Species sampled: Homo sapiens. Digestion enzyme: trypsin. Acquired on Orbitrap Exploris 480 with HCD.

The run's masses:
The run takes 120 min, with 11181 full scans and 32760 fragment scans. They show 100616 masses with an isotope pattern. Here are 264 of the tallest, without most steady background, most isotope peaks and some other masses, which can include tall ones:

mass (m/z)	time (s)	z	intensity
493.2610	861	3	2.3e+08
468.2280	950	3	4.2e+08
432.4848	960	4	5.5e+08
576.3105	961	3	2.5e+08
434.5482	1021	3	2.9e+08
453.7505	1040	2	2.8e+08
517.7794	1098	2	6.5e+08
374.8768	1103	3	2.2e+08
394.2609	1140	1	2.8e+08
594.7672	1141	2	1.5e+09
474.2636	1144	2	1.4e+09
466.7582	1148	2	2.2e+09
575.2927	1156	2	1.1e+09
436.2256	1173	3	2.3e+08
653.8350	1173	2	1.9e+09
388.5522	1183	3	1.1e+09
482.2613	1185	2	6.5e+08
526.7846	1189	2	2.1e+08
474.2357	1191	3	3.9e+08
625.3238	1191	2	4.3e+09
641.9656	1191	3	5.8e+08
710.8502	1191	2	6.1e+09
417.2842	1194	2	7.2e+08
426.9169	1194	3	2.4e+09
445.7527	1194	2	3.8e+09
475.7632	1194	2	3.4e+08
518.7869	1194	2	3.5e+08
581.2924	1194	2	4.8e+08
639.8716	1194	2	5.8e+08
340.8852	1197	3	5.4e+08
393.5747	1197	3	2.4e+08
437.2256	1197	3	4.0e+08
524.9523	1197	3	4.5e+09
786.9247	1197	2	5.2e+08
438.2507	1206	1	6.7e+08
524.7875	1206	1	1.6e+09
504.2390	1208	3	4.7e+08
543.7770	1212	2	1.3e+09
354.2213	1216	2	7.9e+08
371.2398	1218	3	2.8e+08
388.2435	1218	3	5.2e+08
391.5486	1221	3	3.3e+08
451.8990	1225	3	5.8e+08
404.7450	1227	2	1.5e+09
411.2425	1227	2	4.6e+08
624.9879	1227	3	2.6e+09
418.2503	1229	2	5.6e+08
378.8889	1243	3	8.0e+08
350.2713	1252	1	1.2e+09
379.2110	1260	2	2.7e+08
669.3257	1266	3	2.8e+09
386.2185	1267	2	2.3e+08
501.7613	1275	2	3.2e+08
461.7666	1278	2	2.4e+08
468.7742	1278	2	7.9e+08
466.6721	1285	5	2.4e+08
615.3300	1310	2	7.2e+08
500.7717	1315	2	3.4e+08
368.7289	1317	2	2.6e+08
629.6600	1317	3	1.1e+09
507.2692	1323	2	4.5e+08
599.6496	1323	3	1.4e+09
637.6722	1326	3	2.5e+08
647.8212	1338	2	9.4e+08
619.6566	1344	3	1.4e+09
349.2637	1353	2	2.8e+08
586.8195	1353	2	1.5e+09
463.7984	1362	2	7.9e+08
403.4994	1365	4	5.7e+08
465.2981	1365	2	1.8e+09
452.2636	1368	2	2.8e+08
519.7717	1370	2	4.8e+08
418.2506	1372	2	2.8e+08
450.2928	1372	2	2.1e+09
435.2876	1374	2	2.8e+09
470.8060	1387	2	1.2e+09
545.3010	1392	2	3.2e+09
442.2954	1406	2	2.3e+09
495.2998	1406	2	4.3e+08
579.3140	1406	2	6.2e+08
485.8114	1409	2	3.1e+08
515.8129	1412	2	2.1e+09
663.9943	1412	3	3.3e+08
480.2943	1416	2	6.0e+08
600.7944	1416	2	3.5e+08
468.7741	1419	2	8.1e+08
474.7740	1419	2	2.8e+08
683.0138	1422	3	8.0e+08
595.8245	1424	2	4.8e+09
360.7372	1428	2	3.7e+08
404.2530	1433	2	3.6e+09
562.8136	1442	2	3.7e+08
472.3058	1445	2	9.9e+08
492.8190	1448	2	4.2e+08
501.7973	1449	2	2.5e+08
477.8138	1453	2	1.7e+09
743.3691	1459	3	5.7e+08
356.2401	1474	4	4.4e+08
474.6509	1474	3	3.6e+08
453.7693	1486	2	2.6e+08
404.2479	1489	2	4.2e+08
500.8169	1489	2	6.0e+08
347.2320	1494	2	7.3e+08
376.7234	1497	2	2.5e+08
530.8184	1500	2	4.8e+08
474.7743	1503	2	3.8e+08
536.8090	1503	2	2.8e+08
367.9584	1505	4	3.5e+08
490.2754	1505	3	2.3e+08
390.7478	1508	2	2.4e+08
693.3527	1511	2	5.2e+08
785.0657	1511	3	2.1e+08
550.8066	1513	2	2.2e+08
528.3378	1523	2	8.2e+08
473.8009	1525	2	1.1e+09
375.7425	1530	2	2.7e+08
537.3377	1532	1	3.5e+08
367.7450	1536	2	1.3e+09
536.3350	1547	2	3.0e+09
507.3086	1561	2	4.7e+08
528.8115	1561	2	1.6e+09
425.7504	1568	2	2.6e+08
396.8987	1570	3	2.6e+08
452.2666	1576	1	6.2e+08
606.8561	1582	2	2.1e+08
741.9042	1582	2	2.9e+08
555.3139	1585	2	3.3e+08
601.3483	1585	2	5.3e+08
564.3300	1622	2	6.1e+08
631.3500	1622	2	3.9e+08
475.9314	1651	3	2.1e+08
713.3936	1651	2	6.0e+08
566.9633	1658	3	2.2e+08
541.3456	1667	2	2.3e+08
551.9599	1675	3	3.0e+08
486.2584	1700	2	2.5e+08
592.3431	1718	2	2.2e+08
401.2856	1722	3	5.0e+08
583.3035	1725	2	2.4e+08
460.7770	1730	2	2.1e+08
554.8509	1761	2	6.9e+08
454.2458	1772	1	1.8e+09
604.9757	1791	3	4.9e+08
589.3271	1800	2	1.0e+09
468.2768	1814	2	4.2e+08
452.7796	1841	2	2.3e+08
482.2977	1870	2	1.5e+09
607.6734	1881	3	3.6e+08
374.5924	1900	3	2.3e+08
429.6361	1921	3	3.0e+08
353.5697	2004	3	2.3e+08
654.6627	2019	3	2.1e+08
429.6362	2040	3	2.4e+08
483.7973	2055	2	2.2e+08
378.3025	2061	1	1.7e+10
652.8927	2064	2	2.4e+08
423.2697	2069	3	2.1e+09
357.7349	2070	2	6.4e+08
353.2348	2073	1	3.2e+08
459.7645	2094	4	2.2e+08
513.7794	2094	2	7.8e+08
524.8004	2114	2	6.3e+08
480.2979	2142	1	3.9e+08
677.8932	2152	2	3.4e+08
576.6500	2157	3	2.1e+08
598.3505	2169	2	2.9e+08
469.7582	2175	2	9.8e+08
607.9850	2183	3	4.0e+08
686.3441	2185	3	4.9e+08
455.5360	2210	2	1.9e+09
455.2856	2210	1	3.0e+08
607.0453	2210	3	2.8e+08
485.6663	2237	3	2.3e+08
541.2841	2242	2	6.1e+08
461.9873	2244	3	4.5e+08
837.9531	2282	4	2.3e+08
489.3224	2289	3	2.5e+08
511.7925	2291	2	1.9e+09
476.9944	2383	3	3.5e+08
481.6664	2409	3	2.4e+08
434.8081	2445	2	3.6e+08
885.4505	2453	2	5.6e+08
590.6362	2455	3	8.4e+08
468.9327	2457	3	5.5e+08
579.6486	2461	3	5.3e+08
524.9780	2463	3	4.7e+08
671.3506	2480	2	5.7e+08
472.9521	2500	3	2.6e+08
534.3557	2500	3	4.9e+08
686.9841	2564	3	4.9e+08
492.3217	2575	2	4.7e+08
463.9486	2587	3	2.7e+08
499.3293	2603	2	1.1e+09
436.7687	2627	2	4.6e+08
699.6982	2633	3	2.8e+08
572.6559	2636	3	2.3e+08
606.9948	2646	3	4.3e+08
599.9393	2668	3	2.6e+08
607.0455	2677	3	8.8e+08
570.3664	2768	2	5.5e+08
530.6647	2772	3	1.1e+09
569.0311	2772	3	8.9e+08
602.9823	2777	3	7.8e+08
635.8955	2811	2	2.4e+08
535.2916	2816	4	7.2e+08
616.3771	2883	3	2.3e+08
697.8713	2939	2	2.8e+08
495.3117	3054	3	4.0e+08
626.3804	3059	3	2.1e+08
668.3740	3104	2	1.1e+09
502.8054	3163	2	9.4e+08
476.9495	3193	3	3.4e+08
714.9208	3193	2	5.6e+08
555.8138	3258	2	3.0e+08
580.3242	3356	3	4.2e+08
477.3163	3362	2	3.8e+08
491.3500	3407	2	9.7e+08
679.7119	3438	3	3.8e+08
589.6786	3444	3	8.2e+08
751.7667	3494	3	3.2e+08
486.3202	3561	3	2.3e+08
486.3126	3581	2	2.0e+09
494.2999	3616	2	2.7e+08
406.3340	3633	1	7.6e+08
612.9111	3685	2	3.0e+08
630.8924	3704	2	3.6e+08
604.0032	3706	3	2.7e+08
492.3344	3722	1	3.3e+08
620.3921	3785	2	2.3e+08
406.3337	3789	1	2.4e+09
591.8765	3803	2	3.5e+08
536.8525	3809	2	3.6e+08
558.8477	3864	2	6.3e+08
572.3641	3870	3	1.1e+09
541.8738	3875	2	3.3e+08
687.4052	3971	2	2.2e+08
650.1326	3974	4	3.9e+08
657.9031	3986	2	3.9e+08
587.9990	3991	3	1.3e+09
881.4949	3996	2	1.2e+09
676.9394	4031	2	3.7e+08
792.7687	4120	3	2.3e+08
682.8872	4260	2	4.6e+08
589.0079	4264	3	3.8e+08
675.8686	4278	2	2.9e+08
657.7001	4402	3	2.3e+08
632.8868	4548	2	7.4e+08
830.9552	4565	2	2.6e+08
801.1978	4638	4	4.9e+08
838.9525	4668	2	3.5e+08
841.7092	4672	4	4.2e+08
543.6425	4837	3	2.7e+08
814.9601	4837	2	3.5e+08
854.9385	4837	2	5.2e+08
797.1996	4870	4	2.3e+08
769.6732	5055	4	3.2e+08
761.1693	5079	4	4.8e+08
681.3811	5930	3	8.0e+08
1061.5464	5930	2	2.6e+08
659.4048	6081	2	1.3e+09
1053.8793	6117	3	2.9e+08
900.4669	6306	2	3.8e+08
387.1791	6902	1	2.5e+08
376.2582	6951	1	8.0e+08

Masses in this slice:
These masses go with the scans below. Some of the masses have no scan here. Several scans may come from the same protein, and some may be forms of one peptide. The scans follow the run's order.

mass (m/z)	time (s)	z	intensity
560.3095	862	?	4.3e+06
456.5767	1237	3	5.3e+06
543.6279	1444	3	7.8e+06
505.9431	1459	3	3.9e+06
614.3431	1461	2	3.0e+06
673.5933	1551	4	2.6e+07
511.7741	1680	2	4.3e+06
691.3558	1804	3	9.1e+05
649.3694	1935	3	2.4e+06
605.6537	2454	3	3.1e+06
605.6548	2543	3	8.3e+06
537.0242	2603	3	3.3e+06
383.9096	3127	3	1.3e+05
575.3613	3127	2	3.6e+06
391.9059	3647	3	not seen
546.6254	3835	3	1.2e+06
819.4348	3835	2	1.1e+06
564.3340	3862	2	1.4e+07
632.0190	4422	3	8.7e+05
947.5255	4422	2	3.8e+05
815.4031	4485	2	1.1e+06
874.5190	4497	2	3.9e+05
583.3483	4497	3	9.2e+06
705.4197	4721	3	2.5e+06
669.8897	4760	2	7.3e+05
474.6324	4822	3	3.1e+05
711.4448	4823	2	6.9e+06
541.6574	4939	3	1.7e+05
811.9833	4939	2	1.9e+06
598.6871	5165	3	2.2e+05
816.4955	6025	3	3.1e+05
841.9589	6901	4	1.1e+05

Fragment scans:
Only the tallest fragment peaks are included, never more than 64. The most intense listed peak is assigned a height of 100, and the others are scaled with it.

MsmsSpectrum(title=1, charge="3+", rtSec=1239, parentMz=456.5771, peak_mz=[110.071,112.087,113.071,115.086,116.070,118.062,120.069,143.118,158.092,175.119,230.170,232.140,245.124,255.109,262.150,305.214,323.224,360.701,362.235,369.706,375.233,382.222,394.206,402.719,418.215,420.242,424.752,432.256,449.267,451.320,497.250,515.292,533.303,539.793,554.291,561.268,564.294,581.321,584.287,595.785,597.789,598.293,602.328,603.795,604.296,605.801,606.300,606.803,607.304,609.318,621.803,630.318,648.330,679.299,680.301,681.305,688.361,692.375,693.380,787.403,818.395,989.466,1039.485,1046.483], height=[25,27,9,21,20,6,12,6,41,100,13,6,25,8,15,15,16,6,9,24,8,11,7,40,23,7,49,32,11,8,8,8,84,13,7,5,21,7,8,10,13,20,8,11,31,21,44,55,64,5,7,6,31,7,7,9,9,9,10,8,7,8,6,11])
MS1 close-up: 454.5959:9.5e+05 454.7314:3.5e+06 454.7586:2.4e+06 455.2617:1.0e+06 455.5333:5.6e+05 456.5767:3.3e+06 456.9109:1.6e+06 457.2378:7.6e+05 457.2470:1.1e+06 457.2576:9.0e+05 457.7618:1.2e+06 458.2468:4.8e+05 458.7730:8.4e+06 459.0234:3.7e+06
Putative peptide: [TMTpro]-GSDRN[Deamidated]TGLSR, probability 0.99
Source protein: Leiomodin-1 (LMOD1, P29536)
Annotation: [(175.12, "y1"), (533.30, "y5"), (158.09, "y1-NH3"), (402.72, "y7++"), (432.26, "y4"), (648.33, "y6"), (112.09, "imm R-NH3"), (245.12, "y2-NH3"), (418.22, "b5++"), (564.29, "b3"), (262.15, "y2"), (305.21, "intact tag"), (449.27, "b2"), (362.24, "b1"), (787.40, "y7-NH3"), (989.47, "y9-NH3"), (515.29, "y5-H2O"), (375.23, "y3"), (497.25, "b7++"), (394.21, "y7-NH3++"), (818.40, "b5-NH3"), (630.32, "y6-H2O"), (360.70, "b4++")]

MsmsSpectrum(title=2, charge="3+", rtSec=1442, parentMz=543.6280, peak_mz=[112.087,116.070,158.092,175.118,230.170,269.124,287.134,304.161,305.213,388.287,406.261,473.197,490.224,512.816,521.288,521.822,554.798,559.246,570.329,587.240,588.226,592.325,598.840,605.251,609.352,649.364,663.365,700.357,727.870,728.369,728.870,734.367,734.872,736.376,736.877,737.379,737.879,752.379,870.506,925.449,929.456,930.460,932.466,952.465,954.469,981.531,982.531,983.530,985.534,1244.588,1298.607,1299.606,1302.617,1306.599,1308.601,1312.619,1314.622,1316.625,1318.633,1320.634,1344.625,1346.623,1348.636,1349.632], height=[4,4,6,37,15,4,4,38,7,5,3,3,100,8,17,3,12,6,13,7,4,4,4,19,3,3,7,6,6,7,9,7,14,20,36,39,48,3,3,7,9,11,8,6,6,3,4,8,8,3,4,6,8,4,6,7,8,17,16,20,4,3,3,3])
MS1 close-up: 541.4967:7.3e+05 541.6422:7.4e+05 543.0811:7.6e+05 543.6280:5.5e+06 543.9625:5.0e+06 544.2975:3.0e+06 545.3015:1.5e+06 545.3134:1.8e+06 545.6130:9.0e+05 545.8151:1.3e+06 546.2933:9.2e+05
Putative peptide: [TMTpro]-TDAK[TMTpro]N[Deamidated]GEER, probability 0.99
Source protein: Leiomodin-1 (LMOD1, P29536)
Annotation: [(490.22, "y4"), (304.16, "y2"), (175.12, "y1"), (605.25, "y5"), (521.29, "b2"), (570.33, "b5++"), (554.80, "y7++"), (512.82, "b4++"), (587.24, "y5-H2O"), (305.21, "intact tag"), (663.37, "b7++"), (158.09, "y1-NH3"), (287.13, "y2-NH3"), (112.09, "imm R-NH3"), (598.84, "b6++"), (592.33, "b3"), (588.23, "y5-NH3"), (406.26, "b1"), (473.20, "y4-NH3")]

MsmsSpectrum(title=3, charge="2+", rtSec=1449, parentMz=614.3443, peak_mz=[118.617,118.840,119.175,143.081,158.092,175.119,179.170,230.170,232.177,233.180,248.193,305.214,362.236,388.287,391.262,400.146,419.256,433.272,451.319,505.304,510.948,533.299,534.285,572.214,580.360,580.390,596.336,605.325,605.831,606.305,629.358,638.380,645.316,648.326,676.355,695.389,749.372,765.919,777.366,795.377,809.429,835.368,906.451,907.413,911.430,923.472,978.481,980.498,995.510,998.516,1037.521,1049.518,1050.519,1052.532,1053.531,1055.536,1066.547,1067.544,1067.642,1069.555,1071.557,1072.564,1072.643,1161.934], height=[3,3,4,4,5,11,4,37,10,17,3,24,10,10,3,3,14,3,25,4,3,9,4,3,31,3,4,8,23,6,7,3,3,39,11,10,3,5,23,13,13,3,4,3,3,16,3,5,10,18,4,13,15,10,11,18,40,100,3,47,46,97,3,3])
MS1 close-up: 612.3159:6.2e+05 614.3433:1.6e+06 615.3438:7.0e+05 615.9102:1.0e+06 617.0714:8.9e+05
Putative peptide: [TMTpro]-GGGGN[Deamidated]EK[TMTpro], probability 0.98
Source protein: Probable ATP-dependent RNA helicase DDX46 (DDX46, Q7L014)
Annotation: [(648.33, "b5"), (580.36, "y2"), (451.32, "y1"), (305.21, "intact tag"), (777.37, "b6"), (605.83, "precursor-NH3++"), (419.26, "b2"), (809.43, "y5"), (362.24, "b1"), (695.39, "y3"), (533.30, "b4"), (505.30, "a4"), (391.26, "a2"), (749.37, "a6")]

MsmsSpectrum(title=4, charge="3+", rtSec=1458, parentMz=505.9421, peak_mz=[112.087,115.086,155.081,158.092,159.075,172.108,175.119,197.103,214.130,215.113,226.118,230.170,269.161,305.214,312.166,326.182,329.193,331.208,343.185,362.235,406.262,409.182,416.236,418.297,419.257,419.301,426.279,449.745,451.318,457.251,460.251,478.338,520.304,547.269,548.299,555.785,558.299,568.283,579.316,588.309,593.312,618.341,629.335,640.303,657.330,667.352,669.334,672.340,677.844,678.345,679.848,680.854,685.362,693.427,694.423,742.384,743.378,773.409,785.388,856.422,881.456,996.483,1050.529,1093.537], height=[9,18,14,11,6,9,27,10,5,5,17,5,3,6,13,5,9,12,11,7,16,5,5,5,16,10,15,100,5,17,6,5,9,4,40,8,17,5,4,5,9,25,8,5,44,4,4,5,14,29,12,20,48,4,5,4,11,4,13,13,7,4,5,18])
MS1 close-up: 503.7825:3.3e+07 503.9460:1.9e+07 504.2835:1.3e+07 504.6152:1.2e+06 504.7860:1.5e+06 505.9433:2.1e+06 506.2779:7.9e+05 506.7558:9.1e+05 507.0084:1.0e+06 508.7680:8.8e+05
Putative peptide: [TMTpro]-TPDGRPQEVGR, probability 0.99
Source protein: Integrin alpha-5 (ITGA5, P08648)
Annotation: [(449.75, "y8++"), (685.36, "y6"), (175.12, "y1"), (618.34, "b3"), (1093.54, "y10-NH3"), (406.26, "b1"), (331.21, "y3"), (158.09, "y1-NH3"), (343.19, "y6++"), (112.09, "imm R-NH3"), (593.31, "b8++"), (555.79, "y10++"), (881.46, "y8-NH3"), (305.21, "intact tag"), (460.25, "y4"), (214.13, "y2-H2O"), (215.11, "y2-NH3"), (416.24, "b5++"), (588.31, "y5"), (547.27, "y10-NH3++"), (996.48, "y9-NH3"), (667.35, "y6-H2O")]

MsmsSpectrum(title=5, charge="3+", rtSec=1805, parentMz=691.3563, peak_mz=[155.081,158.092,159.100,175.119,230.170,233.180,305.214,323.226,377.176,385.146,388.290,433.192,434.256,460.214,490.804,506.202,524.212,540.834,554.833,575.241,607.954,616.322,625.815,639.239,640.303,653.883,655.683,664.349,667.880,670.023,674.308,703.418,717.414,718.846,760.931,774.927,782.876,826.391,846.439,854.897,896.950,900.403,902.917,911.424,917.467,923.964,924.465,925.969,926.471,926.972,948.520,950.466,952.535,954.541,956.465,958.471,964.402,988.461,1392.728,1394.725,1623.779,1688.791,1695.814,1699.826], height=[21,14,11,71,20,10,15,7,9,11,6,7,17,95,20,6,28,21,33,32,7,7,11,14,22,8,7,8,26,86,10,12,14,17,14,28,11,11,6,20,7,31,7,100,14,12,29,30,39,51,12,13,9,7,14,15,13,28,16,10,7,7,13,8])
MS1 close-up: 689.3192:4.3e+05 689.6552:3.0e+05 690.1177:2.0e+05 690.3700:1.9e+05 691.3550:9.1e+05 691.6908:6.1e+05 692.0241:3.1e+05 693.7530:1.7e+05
Putative peptide: [TMTpro]-EK[TMTpro]NQPEVDM[Oxidation]SDR, probability 0.99
Source protein: Ras suppressor protein 1 (RSU1, Q15404)
Annotation: [(460.21, "y4-CH4SO"), (670.02, "precursor-CH4SO+++"), (175.12, "y1"), (554.83, "b4++"), (575.24, "y5-CH4SO"), (900.40, "y8-CH4SO"), (524.21, "y4"), (774.93, "b8++"), (667.88, "b6++"), (490.80, "b3++"), (434.26, "b1"), (305.21, "intact tag"), (639.24, "y5"), (717.41, "b7++"), (158.09, "y1-NH3"), (964.40, "y8"), (674.31, "y6-CH4SO"), (377.18, "y3"), (506.20, "y4-H2O")]

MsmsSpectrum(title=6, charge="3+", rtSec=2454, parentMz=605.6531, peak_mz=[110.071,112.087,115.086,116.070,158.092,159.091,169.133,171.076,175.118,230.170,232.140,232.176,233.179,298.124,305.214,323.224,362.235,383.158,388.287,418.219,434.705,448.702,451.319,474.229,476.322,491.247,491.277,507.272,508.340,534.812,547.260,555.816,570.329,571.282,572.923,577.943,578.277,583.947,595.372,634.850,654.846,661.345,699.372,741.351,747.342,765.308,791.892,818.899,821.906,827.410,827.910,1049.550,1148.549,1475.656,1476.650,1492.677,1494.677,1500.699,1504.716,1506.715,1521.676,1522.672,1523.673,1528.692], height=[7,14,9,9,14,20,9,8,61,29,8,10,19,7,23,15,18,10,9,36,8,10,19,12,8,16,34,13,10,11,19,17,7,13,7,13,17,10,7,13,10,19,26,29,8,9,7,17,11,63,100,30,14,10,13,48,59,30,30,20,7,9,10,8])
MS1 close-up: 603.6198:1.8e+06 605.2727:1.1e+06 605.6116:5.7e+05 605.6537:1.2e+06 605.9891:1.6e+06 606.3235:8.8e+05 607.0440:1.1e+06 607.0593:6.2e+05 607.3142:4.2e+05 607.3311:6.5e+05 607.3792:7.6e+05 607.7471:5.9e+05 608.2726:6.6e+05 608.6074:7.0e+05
Putative peptide: [TMTpro]-SN[Deamidated]EK[TMTpro]AEEWGR, probability 0.98
Source protein: Serum amyloid A-4 protein (SAA4, P35542)
Annotation: [(175.12, "y1"), (418.22, "y3"), (699.37, "b7++"), (305.21, "intact tag"), (159.09, "imm W"), (547.26, "y4"), (158.09, "y1-NH3"), (112.09, "imm R-NH3"), (507.27, "b2"), (634.85, "b6++"), (534.81, "b4++"), (654.85, "y8++"), (747.34, "y6"), (232.14, "y2"), (570.33, "b5++")]

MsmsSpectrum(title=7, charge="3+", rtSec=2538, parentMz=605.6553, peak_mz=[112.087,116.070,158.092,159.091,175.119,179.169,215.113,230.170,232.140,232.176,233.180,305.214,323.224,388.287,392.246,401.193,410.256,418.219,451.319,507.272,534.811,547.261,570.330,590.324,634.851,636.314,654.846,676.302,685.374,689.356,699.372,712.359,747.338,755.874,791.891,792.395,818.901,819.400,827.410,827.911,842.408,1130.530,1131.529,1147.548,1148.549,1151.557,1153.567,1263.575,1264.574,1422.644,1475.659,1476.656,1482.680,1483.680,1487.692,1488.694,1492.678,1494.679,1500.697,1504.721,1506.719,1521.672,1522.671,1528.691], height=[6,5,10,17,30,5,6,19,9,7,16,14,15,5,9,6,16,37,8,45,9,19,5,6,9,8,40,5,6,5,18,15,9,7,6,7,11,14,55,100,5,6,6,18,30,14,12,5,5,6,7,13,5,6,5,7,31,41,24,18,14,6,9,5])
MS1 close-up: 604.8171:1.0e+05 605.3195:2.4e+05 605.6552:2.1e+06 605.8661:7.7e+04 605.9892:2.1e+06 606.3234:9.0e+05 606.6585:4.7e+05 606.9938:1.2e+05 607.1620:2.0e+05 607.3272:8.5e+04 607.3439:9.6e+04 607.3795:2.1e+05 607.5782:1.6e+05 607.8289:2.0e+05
The same precursor as scan 6. Recurring here: that scan's b6++, b7++, y1, y2, y3, y4, y6 and y8++.
Putative peptide: [TMTpro]-SN[Deamidated]EK[TMTpro]AEEWGR, probability 0.99
Source protein: Serum amyloid A-4 protein (SAA4, P35542)
Annotation: [(507.27, "b2"), (654.85, "y8++"), (418.22, "y3"), (175.12, "y1"), (547.26, "y4"), (699.37, "b7++"), (159.09, "imm W"), (712.36, "y9++"), (305.21, "intact tag"), (158.09, "y1-NH3"), (392.25, "b1"), (747.34, "y6"), (534.81, "b4++"), (232.14, "y2"), (634.85, "b6++"), (636.31, "b3"), (590.32, "y7++"), (112.09, "imm R-NH3"), (215.11, "y2-NH3"), (401.19, "y3-NH3"), (570.33, "b5++"), (676.30, "y5")]

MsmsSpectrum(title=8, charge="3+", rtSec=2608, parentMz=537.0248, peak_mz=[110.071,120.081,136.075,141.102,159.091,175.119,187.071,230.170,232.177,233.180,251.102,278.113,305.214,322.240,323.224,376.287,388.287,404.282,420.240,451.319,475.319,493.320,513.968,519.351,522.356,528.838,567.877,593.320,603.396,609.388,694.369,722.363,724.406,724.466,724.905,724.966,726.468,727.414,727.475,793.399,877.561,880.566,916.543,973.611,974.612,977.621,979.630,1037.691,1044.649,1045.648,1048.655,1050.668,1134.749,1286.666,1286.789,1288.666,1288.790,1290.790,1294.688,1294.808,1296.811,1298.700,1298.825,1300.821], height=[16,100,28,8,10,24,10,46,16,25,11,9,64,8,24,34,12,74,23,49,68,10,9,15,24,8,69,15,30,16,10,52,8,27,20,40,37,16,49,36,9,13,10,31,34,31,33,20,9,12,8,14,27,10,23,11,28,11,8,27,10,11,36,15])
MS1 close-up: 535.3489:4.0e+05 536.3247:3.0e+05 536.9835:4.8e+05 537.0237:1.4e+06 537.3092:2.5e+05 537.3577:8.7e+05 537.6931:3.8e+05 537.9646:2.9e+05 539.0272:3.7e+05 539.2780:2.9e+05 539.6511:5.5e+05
Putative peptide: [TMTpro]-VAPPGK[TMTpro]K[TMTpro], probability 0.95
Source protein: N-acylglucosamine 2-epimerase (RENBP, P51606)
Annotation: [(404.28, "b1"), (567.88, "y5++"), (475.32, "b2"), (305.21, "intact tag"), (451.32, "y1"), (376.29, "a1"), (603.40, "y6++"), (1134.75, "y5"), (1037.69, "y4"), (519.35, "y4++")]

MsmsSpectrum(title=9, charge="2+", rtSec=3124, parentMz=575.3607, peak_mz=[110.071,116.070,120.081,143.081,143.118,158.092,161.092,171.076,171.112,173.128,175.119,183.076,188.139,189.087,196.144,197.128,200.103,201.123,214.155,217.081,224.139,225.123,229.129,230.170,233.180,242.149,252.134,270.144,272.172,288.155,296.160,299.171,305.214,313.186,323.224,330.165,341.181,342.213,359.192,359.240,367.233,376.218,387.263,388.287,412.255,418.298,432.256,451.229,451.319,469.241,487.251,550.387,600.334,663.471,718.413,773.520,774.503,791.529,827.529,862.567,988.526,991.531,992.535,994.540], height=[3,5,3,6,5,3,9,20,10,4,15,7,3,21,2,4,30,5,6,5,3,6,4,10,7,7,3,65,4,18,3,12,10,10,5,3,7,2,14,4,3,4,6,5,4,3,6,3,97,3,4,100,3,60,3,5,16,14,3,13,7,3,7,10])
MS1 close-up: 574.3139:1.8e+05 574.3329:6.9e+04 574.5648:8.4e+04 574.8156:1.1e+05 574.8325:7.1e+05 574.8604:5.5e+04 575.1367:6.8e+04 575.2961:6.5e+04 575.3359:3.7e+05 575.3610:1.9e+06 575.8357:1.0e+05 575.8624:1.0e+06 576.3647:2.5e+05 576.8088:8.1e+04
Putative peptide: STVAQLVK[TMTpro], probability 0.99
Source protein: ATP synthase F(1) complex subunit alpha, mitochondrial (ATP5F1A, P25705)
Annotation: [(550.39, "y2"), (451.32, "y1"), (270.14, "b3-H2O"), (663.47, "y3"), (200.10, "internal AQ"), (189.09, "b2"), (171.08, "b2-H2O"), (288.16, "b3"), (774.50, "y4-NH3"), (791.53, "y4"), (359.19, "b4"), (862.57, "y5"), (299.17, "internal VAQ"), (171.11, "internal VA"), (305.21, "intact tag"), (313.19, "internal AQL"), (161.09, "a2"), (242.15, "internal QL"), (341.18, "b4-H2O"), (214.16, "internal QL-CO"), (201.12, "internal TV"), (143.12, "internal VA-CO"), (773.52, "y4-H2O"), (412.26, "internal VAQL"), (487.25, "b5"), (173.13, "internal TV-CO"), (469.24, "b5-H2O"), (600.33, "b6")]

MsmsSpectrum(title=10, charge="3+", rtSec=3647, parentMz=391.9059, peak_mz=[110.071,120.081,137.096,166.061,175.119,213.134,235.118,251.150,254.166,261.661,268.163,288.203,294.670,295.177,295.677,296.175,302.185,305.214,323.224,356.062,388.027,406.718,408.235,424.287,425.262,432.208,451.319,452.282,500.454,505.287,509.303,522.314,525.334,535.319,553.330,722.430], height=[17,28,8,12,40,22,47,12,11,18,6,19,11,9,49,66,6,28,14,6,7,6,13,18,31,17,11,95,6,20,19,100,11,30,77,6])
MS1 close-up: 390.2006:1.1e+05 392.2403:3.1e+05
Putative peptide: [TMTpro]-FTVPHLR, probability 0.99
Source protein: Integrin alpha-5 (ITGA5, P08648)
Annotation: [(522.31, "y4"), (452.28, "b1"), (553.33, "b2"), (235.12, "internal PH"), (175.12, "y1"), (425.26, "y3"), (535.32, "b2-H2O"), (120.08, "imm F"), (305.21, "intact tag"), (213.13, "y3++"), (505.29, "y4-NH3"), (288.20, "y2"), (424.29, "a1"), (261.66, "y4++"), (110.07, "imm H"), (408.24, "y3-NH3"), (251.15, "internal HL"), (525.33, "a2"), (722.43, "y6")]

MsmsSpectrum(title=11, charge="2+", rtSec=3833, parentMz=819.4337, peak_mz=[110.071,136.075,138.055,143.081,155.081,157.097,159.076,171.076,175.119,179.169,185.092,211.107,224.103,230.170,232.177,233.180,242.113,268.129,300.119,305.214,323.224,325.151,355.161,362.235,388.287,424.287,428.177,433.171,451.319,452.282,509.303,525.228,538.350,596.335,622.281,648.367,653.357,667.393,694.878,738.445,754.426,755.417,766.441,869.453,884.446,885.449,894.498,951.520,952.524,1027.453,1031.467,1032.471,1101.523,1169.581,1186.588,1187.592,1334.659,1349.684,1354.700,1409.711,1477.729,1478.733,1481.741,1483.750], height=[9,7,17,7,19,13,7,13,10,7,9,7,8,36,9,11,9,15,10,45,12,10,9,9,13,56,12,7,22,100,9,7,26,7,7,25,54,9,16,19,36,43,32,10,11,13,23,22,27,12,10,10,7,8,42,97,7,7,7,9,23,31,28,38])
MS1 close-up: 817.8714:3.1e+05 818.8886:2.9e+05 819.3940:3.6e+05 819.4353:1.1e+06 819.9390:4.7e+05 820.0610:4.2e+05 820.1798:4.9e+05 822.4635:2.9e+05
Putative peptide: [TMTpro]-FPGYDSESK[TMTpro], probability 0.90
Source protein: Large ribosomal subunit protein uL18 (RPL5, P46777)
Annotation: [(452.28, "b1"), (424.29, "a1"), (305.21, "intact tag"), (1186.59, "y8"), (754.43, "y4"), (538.35, "y2"), (451.32, "y1"), (884.45, "b5"), (869.45, "y5"), (667.39, "y3"), (136.08, "imm Y"), (433.17, "internal PGYD")]

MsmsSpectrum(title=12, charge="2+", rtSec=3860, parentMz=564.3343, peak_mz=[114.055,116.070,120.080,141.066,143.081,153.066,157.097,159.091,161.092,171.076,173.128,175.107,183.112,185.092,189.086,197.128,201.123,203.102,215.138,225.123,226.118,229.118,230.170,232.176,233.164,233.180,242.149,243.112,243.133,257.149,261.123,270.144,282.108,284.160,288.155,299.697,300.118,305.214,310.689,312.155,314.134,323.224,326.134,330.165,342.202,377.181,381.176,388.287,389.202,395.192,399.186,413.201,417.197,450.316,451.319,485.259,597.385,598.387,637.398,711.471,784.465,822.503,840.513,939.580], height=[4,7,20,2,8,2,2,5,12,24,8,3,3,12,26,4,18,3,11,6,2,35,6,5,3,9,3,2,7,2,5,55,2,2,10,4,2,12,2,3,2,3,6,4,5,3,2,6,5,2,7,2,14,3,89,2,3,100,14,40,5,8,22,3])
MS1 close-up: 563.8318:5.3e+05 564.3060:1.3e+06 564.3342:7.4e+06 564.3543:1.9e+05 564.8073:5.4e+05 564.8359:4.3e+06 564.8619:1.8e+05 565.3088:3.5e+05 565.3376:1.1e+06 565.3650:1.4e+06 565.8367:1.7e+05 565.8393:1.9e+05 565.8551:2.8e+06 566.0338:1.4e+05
Putative peptide: STVELFK[TMTpro], probability 0.98
Source protein: Serum paraoxonase/arylesterase 1 (PON1, P27169) (or a close relative)
Annotation: [(598.39, "y2"), (451.32, "y1"), (270.14, "b3-H2O"), (711.47, "y3"), (229.12, "internal VE"), (189.09, "b2"), (171.08, "b2-H2O"), (840.51, "y4"), (120.08, "imm F"), (201.12, "internal TV"), (417.20, "b4"), (161.09, "a2"), (305.21, "intact tag"), (215.14, "internal EL-CO"), (288.16, "b3"), (173.13, "internal TV-CO"), (822.50, "y4-H2O"), (399.19, "b4-H2O"), (243.13, "internal EL"), (225.12, "internal EL-H2O"), (389.20, "a4"), (342.20, "internal VEL"), (330.17, "internal TVE"), (939.58, "y5"), (312.16, "internal TVE-H2O"), (183.11, "internal TV-H2O")]

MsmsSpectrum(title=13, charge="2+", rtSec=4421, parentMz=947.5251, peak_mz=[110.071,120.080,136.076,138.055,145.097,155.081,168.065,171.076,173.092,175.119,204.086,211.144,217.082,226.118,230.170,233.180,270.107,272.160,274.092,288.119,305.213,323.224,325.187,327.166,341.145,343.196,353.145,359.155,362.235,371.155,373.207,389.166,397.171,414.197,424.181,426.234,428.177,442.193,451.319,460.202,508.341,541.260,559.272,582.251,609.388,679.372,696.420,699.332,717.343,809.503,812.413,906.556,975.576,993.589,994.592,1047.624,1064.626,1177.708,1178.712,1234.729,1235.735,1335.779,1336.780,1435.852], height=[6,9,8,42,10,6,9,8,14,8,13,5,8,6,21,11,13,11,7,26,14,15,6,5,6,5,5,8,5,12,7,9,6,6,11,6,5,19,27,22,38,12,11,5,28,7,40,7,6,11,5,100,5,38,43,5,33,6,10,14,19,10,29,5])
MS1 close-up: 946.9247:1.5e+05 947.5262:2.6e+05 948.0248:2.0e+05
Putative peptide: TADTAVTGLASPLSTGK[TMTpro], probability 0.99
Source protein: Collagen alpha-1(XV) chain (COL15A1, P39059)
Annotation: [(906.56, "y6"), (994.59, "y7 isotope"), (696.42, "y4"), (993.59, "y7"), (508.34, "y2"), (1064.63, "y8"), (609.39, "y3"), (451.32, "y1"), (288.12, "b3"), (460.20, "b5"), (1235.74, "y10 isotope"), (442.19, "b5-H2O"), (173.09, "b2"), (305.21, "intact tag"), (1234.73, "y10"), (270.11, "b3-H2O"), (541.26, "b6-H2O"), (371.16, "b4-H2O"), (559.27, "b6"), (809.50, "y5"), (272.16, "internal TAV"), (145.10, "a2"), (1335.78, "y11"), (389.17, "b4"), (359.16, "internal ADTA"), (217.08, "internal DT"), (373.21, "internal TAVT"), (699.33, "b8-H2O"), (1177.71, "y9"), (155.08, "b2-H2O"), (717.34, "b8"), (812.41, "b9-H2O"), (343.20, "internal TGLA"), (975.58, "y7-H2O"), (211.14, "internal PL")]

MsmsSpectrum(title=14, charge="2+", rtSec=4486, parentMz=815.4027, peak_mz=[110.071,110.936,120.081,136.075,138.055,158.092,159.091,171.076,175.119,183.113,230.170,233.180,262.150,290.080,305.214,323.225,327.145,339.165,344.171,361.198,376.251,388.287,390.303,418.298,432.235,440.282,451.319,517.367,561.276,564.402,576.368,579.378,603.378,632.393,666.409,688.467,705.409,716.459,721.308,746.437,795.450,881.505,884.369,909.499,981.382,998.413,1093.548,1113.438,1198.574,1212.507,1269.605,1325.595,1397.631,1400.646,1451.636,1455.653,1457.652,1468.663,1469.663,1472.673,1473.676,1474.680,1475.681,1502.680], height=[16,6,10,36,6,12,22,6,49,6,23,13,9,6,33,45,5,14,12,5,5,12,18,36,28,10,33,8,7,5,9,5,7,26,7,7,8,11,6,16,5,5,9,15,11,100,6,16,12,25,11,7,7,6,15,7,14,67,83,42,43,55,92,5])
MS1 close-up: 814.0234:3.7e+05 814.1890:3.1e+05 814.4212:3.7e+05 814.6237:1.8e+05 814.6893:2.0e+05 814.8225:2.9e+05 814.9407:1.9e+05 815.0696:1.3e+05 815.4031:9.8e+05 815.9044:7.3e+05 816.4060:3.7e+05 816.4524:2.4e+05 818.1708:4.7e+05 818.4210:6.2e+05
Putative peptide: [TMTpro]-LVDNYC[Carbamidomethyl]EAWR, probability 0.99
Source protein: Collagen alpha-1(XV) chain (COL15A1, P39059)
Annotation: [(998.41, "y7"), (175.12, "y1"), (136.08, "imm Y"), (418.30, "b1"), (305.21, "intact tag"), (432.24, "y3"), (632.39, "b3"), (1212.51, "y9"), (159.09, "imm W"), (390.30, "a1"), (1113.44, "y8"), (746.44, "b4"), (909.50, "b5"), (1198.57, "b7"), (158.09, "y1-NH3"), (344.17, "y2-NH3"), (981.38, "y7-NH3"), (1269.61, "b8"), (884.37, "y6"), (517.37, "b2"), (561.28, "y4"), (721.31, "y5"), (881.51, "a5"), (361.20, "y2")]

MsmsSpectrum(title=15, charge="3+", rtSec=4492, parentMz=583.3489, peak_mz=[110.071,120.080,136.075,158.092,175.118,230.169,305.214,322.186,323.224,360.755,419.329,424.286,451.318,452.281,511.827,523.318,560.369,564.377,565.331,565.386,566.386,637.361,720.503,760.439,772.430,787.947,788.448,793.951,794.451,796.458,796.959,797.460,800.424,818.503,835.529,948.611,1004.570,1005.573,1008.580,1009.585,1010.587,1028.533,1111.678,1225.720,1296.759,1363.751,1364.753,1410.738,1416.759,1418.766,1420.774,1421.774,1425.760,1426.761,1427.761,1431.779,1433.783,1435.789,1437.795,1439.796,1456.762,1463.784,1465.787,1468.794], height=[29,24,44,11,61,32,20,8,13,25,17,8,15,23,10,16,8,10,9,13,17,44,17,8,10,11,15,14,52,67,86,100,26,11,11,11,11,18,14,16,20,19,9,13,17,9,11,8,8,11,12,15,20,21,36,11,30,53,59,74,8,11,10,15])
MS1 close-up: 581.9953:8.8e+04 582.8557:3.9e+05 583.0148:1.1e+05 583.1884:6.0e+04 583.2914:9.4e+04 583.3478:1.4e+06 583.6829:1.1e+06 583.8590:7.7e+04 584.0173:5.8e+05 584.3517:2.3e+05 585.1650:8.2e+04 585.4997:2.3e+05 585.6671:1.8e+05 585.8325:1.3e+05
Putative peptide: [TMTpro]-FANYIEK[TMTpro]VR, probability 0.99
Source protein: Desmin (DES, P17661)
Annotation: [(175.12, "y1"), (136.08, "imm Y"), (637.36, "b3"), (800.42, "b4"), (120.08, "imm F"), (452.28, "b1"), (305.21, "intact tag"), (1296.76, "y8"), (523.32, "b2"), (1225.72, "y7"), (948.61, "y5"), (818.50, "y4-NH3"), (835.53, "y4"), (158.09, "y1-NH3"), (772.43, "a4"), (1111.68, "y6"), (424.29, "a1")]

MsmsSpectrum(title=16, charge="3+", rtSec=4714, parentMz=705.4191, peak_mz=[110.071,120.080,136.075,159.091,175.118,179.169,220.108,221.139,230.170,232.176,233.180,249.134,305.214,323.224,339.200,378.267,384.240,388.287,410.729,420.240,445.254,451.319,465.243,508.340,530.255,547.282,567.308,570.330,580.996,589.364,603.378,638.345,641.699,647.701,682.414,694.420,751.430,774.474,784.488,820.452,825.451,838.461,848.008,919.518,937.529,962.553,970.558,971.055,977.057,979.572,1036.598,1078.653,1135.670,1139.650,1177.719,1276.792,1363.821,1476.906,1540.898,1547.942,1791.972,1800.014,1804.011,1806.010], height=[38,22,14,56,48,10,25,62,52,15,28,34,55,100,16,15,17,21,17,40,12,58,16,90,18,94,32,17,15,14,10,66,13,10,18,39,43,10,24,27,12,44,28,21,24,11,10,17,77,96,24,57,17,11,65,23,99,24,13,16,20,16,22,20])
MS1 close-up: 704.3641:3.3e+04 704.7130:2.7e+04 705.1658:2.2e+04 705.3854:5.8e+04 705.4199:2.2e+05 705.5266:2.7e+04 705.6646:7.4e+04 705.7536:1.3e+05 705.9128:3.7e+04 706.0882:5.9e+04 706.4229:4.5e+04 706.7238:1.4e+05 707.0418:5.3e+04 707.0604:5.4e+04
Putative peptide: [TMTpro]-DFAISVVVK[TMTpro]PSSTR, probability 0.99
Source protein: Collagen alpha-1(XV) chain (COL15A1, P39059)
Annotation: [(1363.82, "y10"), (547.28, "y5"), (638.35, "b3"), (1177.72, "y8"), (1078.65, "y7"), (305.21, "intact tag"), (175.12, "y1"), (838.46, "b5"), (751.43, "b4"), (420.24, "b1"), (567.31, "b2"), (848.01, "y13++"), (820.45, "b5-H2O"), (784.49, "b9++"), (1476.91, "y11"), (1036.60, "b7"), (937.53, "b6"), (1276.79, "y9"), (120.08, "imm F"), (919.52, "b6-H2O"), (682.41, "y10++"), (530.26, "y5-NH3"), (1135.67, "b8"), (1547.94, "y12"), (589.36, "y8++"), (962.55, "y6-NH3"), (774.47, "y12++")]

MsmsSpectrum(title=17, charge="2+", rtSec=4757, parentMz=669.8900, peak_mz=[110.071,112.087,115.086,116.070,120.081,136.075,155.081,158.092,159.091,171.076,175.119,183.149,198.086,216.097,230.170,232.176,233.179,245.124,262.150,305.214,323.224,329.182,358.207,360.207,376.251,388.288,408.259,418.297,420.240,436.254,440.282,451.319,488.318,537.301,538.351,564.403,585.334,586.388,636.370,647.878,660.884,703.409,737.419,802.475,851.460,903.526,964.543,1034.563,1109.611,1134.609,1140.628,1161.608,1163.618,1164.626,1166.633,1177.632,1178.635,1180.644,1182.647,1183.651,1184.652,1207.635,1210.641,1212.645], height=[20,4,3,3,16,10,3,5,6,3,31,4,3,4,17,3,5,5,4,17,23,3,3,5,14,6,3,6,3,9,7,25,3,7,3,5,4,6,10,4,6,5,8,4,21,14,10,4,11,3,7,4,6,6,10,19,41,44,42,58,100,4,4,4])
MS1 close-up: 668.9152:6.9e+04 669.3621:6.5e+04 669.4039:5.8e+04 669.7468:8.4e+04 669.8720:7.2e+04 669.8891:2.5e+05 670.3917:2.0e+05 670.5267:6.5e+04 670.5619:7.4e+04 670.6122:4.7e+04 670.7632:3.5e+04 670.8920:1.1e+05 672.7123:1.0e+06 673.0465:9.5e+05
Putative peptide: [TMTpro]-MTVTNLLSR, probability 0.99
Source protein: Leiomodin-1 (LMOD1, P29536)
Annotation: [(175.12, "y1"), (851.46, "b5"), (305.21, "intact tag"), (903.53, "y8"), (964.54, "b6"), (636.37, "b3"), (436.25, "b1"), (737.42, "b4"), (537.30, "b2"), (660.88, "precursor-H2O++"), (158.09, "y1-NH3"), (703.41, "y6"), (245.12, "y2-NH3"), (585.33, "y5-NH3"), (802.48, "y7"), (112.09, "imm R-NH3"), (262.15, "y2"), (488.32, "y4"), (408.26, "a1"), (358.21, "y3-NH3"), (329.18, "internal TNL")]

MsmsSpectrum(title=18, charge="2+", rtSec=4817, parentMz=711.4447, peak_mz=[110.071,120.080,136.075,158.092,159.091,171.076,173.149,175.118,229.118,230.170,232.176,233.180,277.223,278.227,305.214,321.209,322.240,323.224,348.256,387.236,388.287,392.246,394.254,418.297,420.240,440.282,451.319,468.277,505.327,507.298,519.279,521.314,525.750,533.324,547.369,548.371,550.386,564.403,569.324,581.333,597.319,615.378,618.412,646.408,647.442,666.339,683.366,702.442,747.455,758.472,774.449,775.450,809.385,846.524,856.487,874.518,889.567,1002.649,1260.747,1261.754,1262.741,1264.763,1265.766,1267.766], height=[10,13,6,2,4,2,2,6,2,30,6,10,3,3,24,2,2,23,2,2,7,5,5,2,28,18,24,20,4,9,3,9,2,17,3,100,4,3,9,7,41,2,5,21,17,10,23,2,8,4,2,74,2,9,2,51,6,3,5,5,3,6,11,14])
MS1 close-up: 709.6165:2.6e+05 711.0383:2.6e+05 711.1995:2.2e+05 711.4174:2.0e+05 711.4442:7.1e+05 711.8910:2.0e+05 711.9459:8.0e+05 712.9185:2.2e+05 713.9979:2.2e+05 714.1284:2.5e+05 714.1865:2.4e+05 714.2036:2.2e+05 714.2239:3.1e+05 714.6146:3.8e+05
Putative peptide: [TMTpro]-DLLEVPK[TMTpro], probability 0.95
Source protein: Leiomodin-1 (LMOD1, P29536)
Annotation: [(548.37, "y2"), (775.45, "b4"), (874.52, "b5"), (420.24, "b1"), (305.21, "intact tag"), (451.32, "y1"), (646.41, "b3"), (533.32, "b2"), (647.44, "y3"), (846.52, "a5"), (747.46, "a4"), (889.57, "y5"), (618.41, "a3"), (392.25, "a1"), (505.33, "a2"), (758.47, "y4-H2O"), (1002.65, "y6"), (229.12, "internal EV"), (702.44, "precursor-H2O++")]

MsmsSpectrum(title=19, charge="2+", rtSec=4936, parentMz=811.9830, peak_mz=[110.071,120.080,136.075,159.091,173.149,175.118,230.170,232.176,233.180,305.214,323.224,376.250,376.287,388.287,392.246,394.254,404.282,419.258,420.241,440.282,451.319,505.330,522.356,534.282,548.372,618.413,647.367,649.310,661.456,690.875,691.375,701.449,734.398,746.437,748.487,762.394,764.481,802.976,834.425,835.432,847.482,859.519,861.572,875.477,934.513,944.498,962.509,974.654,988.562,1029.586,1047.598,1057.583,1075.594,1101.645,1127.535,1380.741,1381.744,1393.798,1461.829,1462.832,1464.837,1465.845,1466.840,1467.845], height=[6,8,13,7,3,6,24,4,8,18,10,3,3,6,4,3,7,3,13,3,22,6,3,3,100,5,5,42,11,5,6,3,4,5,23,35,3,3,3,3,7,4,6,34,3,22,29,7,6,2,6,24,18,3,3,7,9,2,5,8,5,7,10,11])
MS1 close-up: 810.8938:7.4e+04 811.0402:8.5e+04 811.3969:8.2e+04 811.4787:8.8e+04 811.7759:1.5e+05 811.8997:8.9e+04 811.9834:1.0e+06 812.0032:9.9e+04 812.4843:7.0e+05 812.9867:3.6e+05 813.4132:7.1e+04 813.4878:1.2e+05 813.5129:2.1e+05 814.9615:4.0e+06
Putative peptide: [TMTpro]-DNDLISLPK[TMTpro], probability 0.99
Source protein: Ras suppressor protein 1 (RSU1, Q15404)
Annotation: [(548.37, "y2"), (649.31, "b3"), (762.39, "b4"), (875.48, "b5"), (962.51, "b6"), (1057.58, "b7-H2O"), (748.49, "y4"), (451.32, "y1"), (944.50, "b6-H2O"), (1075.59, "b7"), (305.21, "intact tag"), (420.24, "b1"), (661.46, "y3"), (847.48, "a5"), (974.65, "y6"), (1047.60, "a7"), (861.57, "y5"), (734.40, "a4"), (392.25, "a1"), (534.28, "b2"), (802.98, "precursor-H2O++"), (934.51, "a6")]

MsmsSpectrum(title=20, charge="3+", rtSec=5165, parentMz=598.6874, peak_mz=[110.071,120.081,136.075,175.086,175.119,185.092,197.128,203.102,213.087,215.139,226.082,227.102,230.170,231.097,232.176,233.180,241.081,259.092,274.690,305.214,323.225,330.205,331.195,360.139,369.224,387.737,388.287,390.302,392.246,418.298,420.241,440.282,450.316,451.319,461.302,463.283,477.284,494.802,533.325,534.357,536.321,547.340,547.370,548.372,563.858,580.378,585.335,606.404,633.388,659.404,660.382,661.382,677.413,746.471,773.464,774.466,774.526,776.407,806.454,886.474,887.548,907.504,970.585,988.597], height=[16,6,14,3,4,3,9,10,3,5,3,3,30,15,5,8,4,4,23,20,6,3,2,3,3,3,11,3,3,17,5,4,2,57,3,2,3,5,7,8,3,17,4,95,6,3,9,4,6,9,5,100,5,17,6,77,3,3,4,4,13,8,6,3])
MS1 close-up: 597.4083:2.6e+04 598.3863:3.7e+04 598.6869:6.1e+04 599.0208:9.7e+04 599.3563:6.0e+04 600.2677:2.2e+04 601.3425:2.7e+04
Putative peptide: [TMTpro]-IQ[Deamidated]NILTEEPK[TMTpro], probability 0.95
Source protein: Serum paraoxonase/arylesterase 1 (PON1, P27169)
Annotation: [(661.38, "b3"), (548.37, "y2"), (774.47, "b4"), (451.32, "y1"), (274.69, "y2++"), (305.21, "intact tag"), (418.30, "b1"), (547.34, "b2"), (746.47, "a4"), (231.10, "internal TE"), (887.55, "b5"), (203.10, "internal TE-CO"), (659.40, "y3-H2O"), (197.13, "internal LT-H2O"), (907.50, "y5"), (970.59, "b6-H2O"), (633.39, "a3"), (215.14, "internal LT"), (660.38, "y3-NH3"), (677.41, "y3"), (259.09, "internal EE"), (806.45, "y4"), (241.08, "internal EE-H2O"), (213.09, "internal TE-H2O"), (360.14, "internal TEE"), (227.10, "internal EP"), (330.21, "y3-H2O++"), (988.60, "b6"), (390.30, "a1")]

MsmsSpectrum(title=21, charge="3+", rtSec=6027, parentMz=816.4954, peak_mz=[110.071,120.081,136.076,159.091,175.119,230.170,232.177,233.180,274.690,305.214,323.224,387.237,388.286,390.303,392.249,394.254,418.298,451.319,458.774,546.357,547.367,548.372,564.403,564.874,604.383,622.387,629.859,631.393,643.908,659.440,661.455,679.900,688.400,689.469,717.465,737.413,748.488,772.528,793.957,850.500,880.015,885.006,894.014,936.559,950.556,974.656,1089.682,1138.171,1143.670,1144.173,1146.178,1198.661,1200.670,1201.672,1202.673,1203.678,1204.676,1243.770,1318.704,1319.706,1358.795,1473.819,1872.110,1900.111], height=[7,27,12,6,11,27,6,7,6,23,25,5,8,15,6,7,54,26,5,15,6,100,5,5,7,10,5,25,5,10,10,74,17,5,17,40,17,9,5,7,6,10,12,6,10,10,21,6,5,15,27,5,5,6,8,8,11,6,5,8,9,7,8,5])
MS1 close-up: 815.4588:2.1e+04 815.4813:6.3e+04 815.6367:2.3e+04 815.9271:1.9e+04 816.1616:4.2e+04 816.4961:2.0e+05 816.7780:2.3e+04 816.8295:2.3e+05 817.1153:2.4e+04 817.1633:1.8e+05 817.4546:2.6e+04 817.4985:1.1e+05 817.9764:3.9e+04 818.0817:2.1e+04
Compared with scan 19, this peptide measures about 824.51 Da heavier. Shared peaks include scan 19's y1, y2, y3, y4 and y6. Shifted by that mass: that scan's b2 to 1358.80 (b9 here), b3 to 1473.82 (b10 here), b7 to 1900.11 (b14 here).
Putative peptide: [TMTpro]-LQILSLRDN[Deamidated]DLISLPK[TMTpro], probability 0.99
Source protein: Ras suppressor protein 1 (RSU1, Q15404)
Annotation: [(548.37, "y2"), (679.90, "b9++"), (418.30, "b1"), (737.41, "b10++"), (451.32, "y1"), (305.21, "intact tag"), (1089.68, "y7"), (748.49, "y4"), (390.30, "a1"), (546.36, "b2"), (894.01, "b13++"), (950.56, "b14++"), (622.39, "b8++"), (661.46, "y3"), (659.44, "b3"), (885.01, "b13-H2O++"), (974.66, "y6"), (1358.80, "b9"), (772.53, "b4"), (1872.11, "a14"), (1473.82, "b10"), (850.50, "b12++"), (1243.77, "b8"), (274.69, "y2++"), (564.87, "b7++"), (1900.11, "b14"), (793.96, "b11++")]

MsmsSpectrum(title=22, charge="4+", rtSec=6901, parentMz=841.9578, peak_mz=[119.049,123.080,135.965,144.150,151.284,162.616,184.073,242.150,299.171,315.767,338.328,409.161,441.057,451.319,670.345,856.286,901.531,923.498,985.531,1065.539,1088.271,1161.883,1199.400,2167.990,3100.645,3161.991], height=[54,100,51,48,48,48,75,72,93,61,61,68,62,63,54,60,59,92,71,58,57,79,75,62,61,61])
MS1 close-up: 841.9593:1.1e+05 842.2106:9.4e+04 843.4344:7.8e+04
Putative peptide: none found

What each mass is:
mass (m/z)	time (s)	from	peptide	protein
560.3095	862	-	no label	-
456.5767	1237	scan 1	[TMTpro]-GSDRN[Deamidated]TGLSR	LMOD1
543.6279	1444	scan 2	[TMTpro]-TDAK[TMTpro]N[Deamidated]GEER	LMOD1
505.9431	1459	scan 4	[TMTpro]-TPDGRPQEVGR	ITGA5
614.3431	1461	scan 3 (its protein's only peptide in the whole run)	[TMTpro]-GGGGN[Deamidated]EK[TMTpro]	DDX46 (rests on one peptide)
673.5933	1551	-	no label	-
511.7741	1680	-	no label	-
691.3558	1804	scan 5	[TMTpro]-EK[TMTpro]NQPEVDM[Oxidation]SDR	RSU1
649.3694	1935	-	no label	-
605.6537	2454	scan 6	[TMTpro]-SN[Deamidated]EK[TMTpro]AEEWGR	SAA4
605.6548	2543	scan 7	[TMTpro]-SN[Deamidated]EK[TMTpro]AEEWGR	SAA4
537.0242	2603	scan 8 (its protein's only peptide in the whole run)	[TMTpro]-VAPPGK[TMTpro]K[TMTpro]	RENBP (rests on one peptide)
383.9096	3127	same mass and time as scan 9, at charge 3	STVAQLVK[TMTpro]	ATP5F1A
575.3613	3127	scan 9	STVAQLVK[TMTpro]	ATP5F1A
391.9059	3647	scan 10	[TMTpro]-FTVPHLR	ITGA5
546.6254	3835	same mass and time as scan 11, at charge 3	[TMTpro]-FPGYDSESK[TMTpro]	RPL5
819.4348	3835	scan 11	[TMTpro]-FPGYDSESK[TMTpro]	RPL5
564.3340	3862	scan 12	STVELFK[TMTpro]	PON1 (or a close relative)
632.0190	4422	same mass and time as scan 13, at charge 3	TADTAVTGLASPLSTGK[TMTpro]	COL15A1
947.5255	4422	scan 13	TADTAVTGLASPLSTGK[TMTpro]	COL15A1
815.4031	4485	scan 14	[TMTpro]-LVDNYC[Carbamidomethyl]EAWR	COL15A1
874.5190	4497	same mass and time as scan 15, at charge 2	[TMTpro]-FANYIEK[TMTpro]VR	DES
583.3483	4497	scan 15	[TMTpro]-FANYIEK[TMTpro]VR	DES
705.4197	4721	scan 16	[TMTpro]-DFAISVVVK[TMTpro]PSSTR	COL15A1
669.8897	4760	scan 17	[TMTpro]-MTVTNLLSR	LMOD1
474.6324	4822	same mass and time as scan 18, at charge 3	[TMTpro]-DLLEVPK[TMTpro]	LMOD1
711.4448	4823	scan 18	[TMTpro]-DLLEVPK[TMTpro]	LMOD1
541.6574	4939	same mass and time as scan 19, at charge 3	[TMTpro]-DNDLISLPK[TMTpro]	RSU1
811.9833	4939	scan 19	[TMTpro]-DNDLISLPK[TMTpro]	RSU1
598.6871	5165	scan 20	[TMTpro]-IQ[Deamidated]NILTEEPK[TMTpro]	PON1
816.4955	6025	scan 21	[TMTpro]-LQILSLRDN[Deamidated]DLISLPK[TMTpro]	RSU1
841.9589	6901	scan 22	no label	-

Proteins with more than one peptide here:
- Scans 1, 2, 17 and 18: 4 peptides of Leiomodin-1 (LMOD1, P29536). These scans cover residues 96-104, 193-202, 461-469 and 494-500 of its 600 residues.
- Scans 4 and 10: 2 peptides of Integrin alpha-5 (ITGA5, P08648). These scans cover residues 354-364 and 749-755 of its 1049 residues.
- Scans 5, 19 and 21: 3 peptides of Ras suppressor protein 1 (RSU1, Q15404). These scans cover residues 14-25 and 159-174 of its 277 residues.
- Scans 12 and 20: 2 peptides of Serum paraoxonase/arylesterase 1 (PON1, P27169). These scans cover residues 139-145 and 307-316 of its 355 residues. 1 of the peptides could also come from a close relative.
- Scans 13, 14 and 16: 3 peptides of Collagen alpha-1(XV) chain (COL15A1, P39059). These scans cover residues 90-103 and 1334-1360 of its 1388 residues.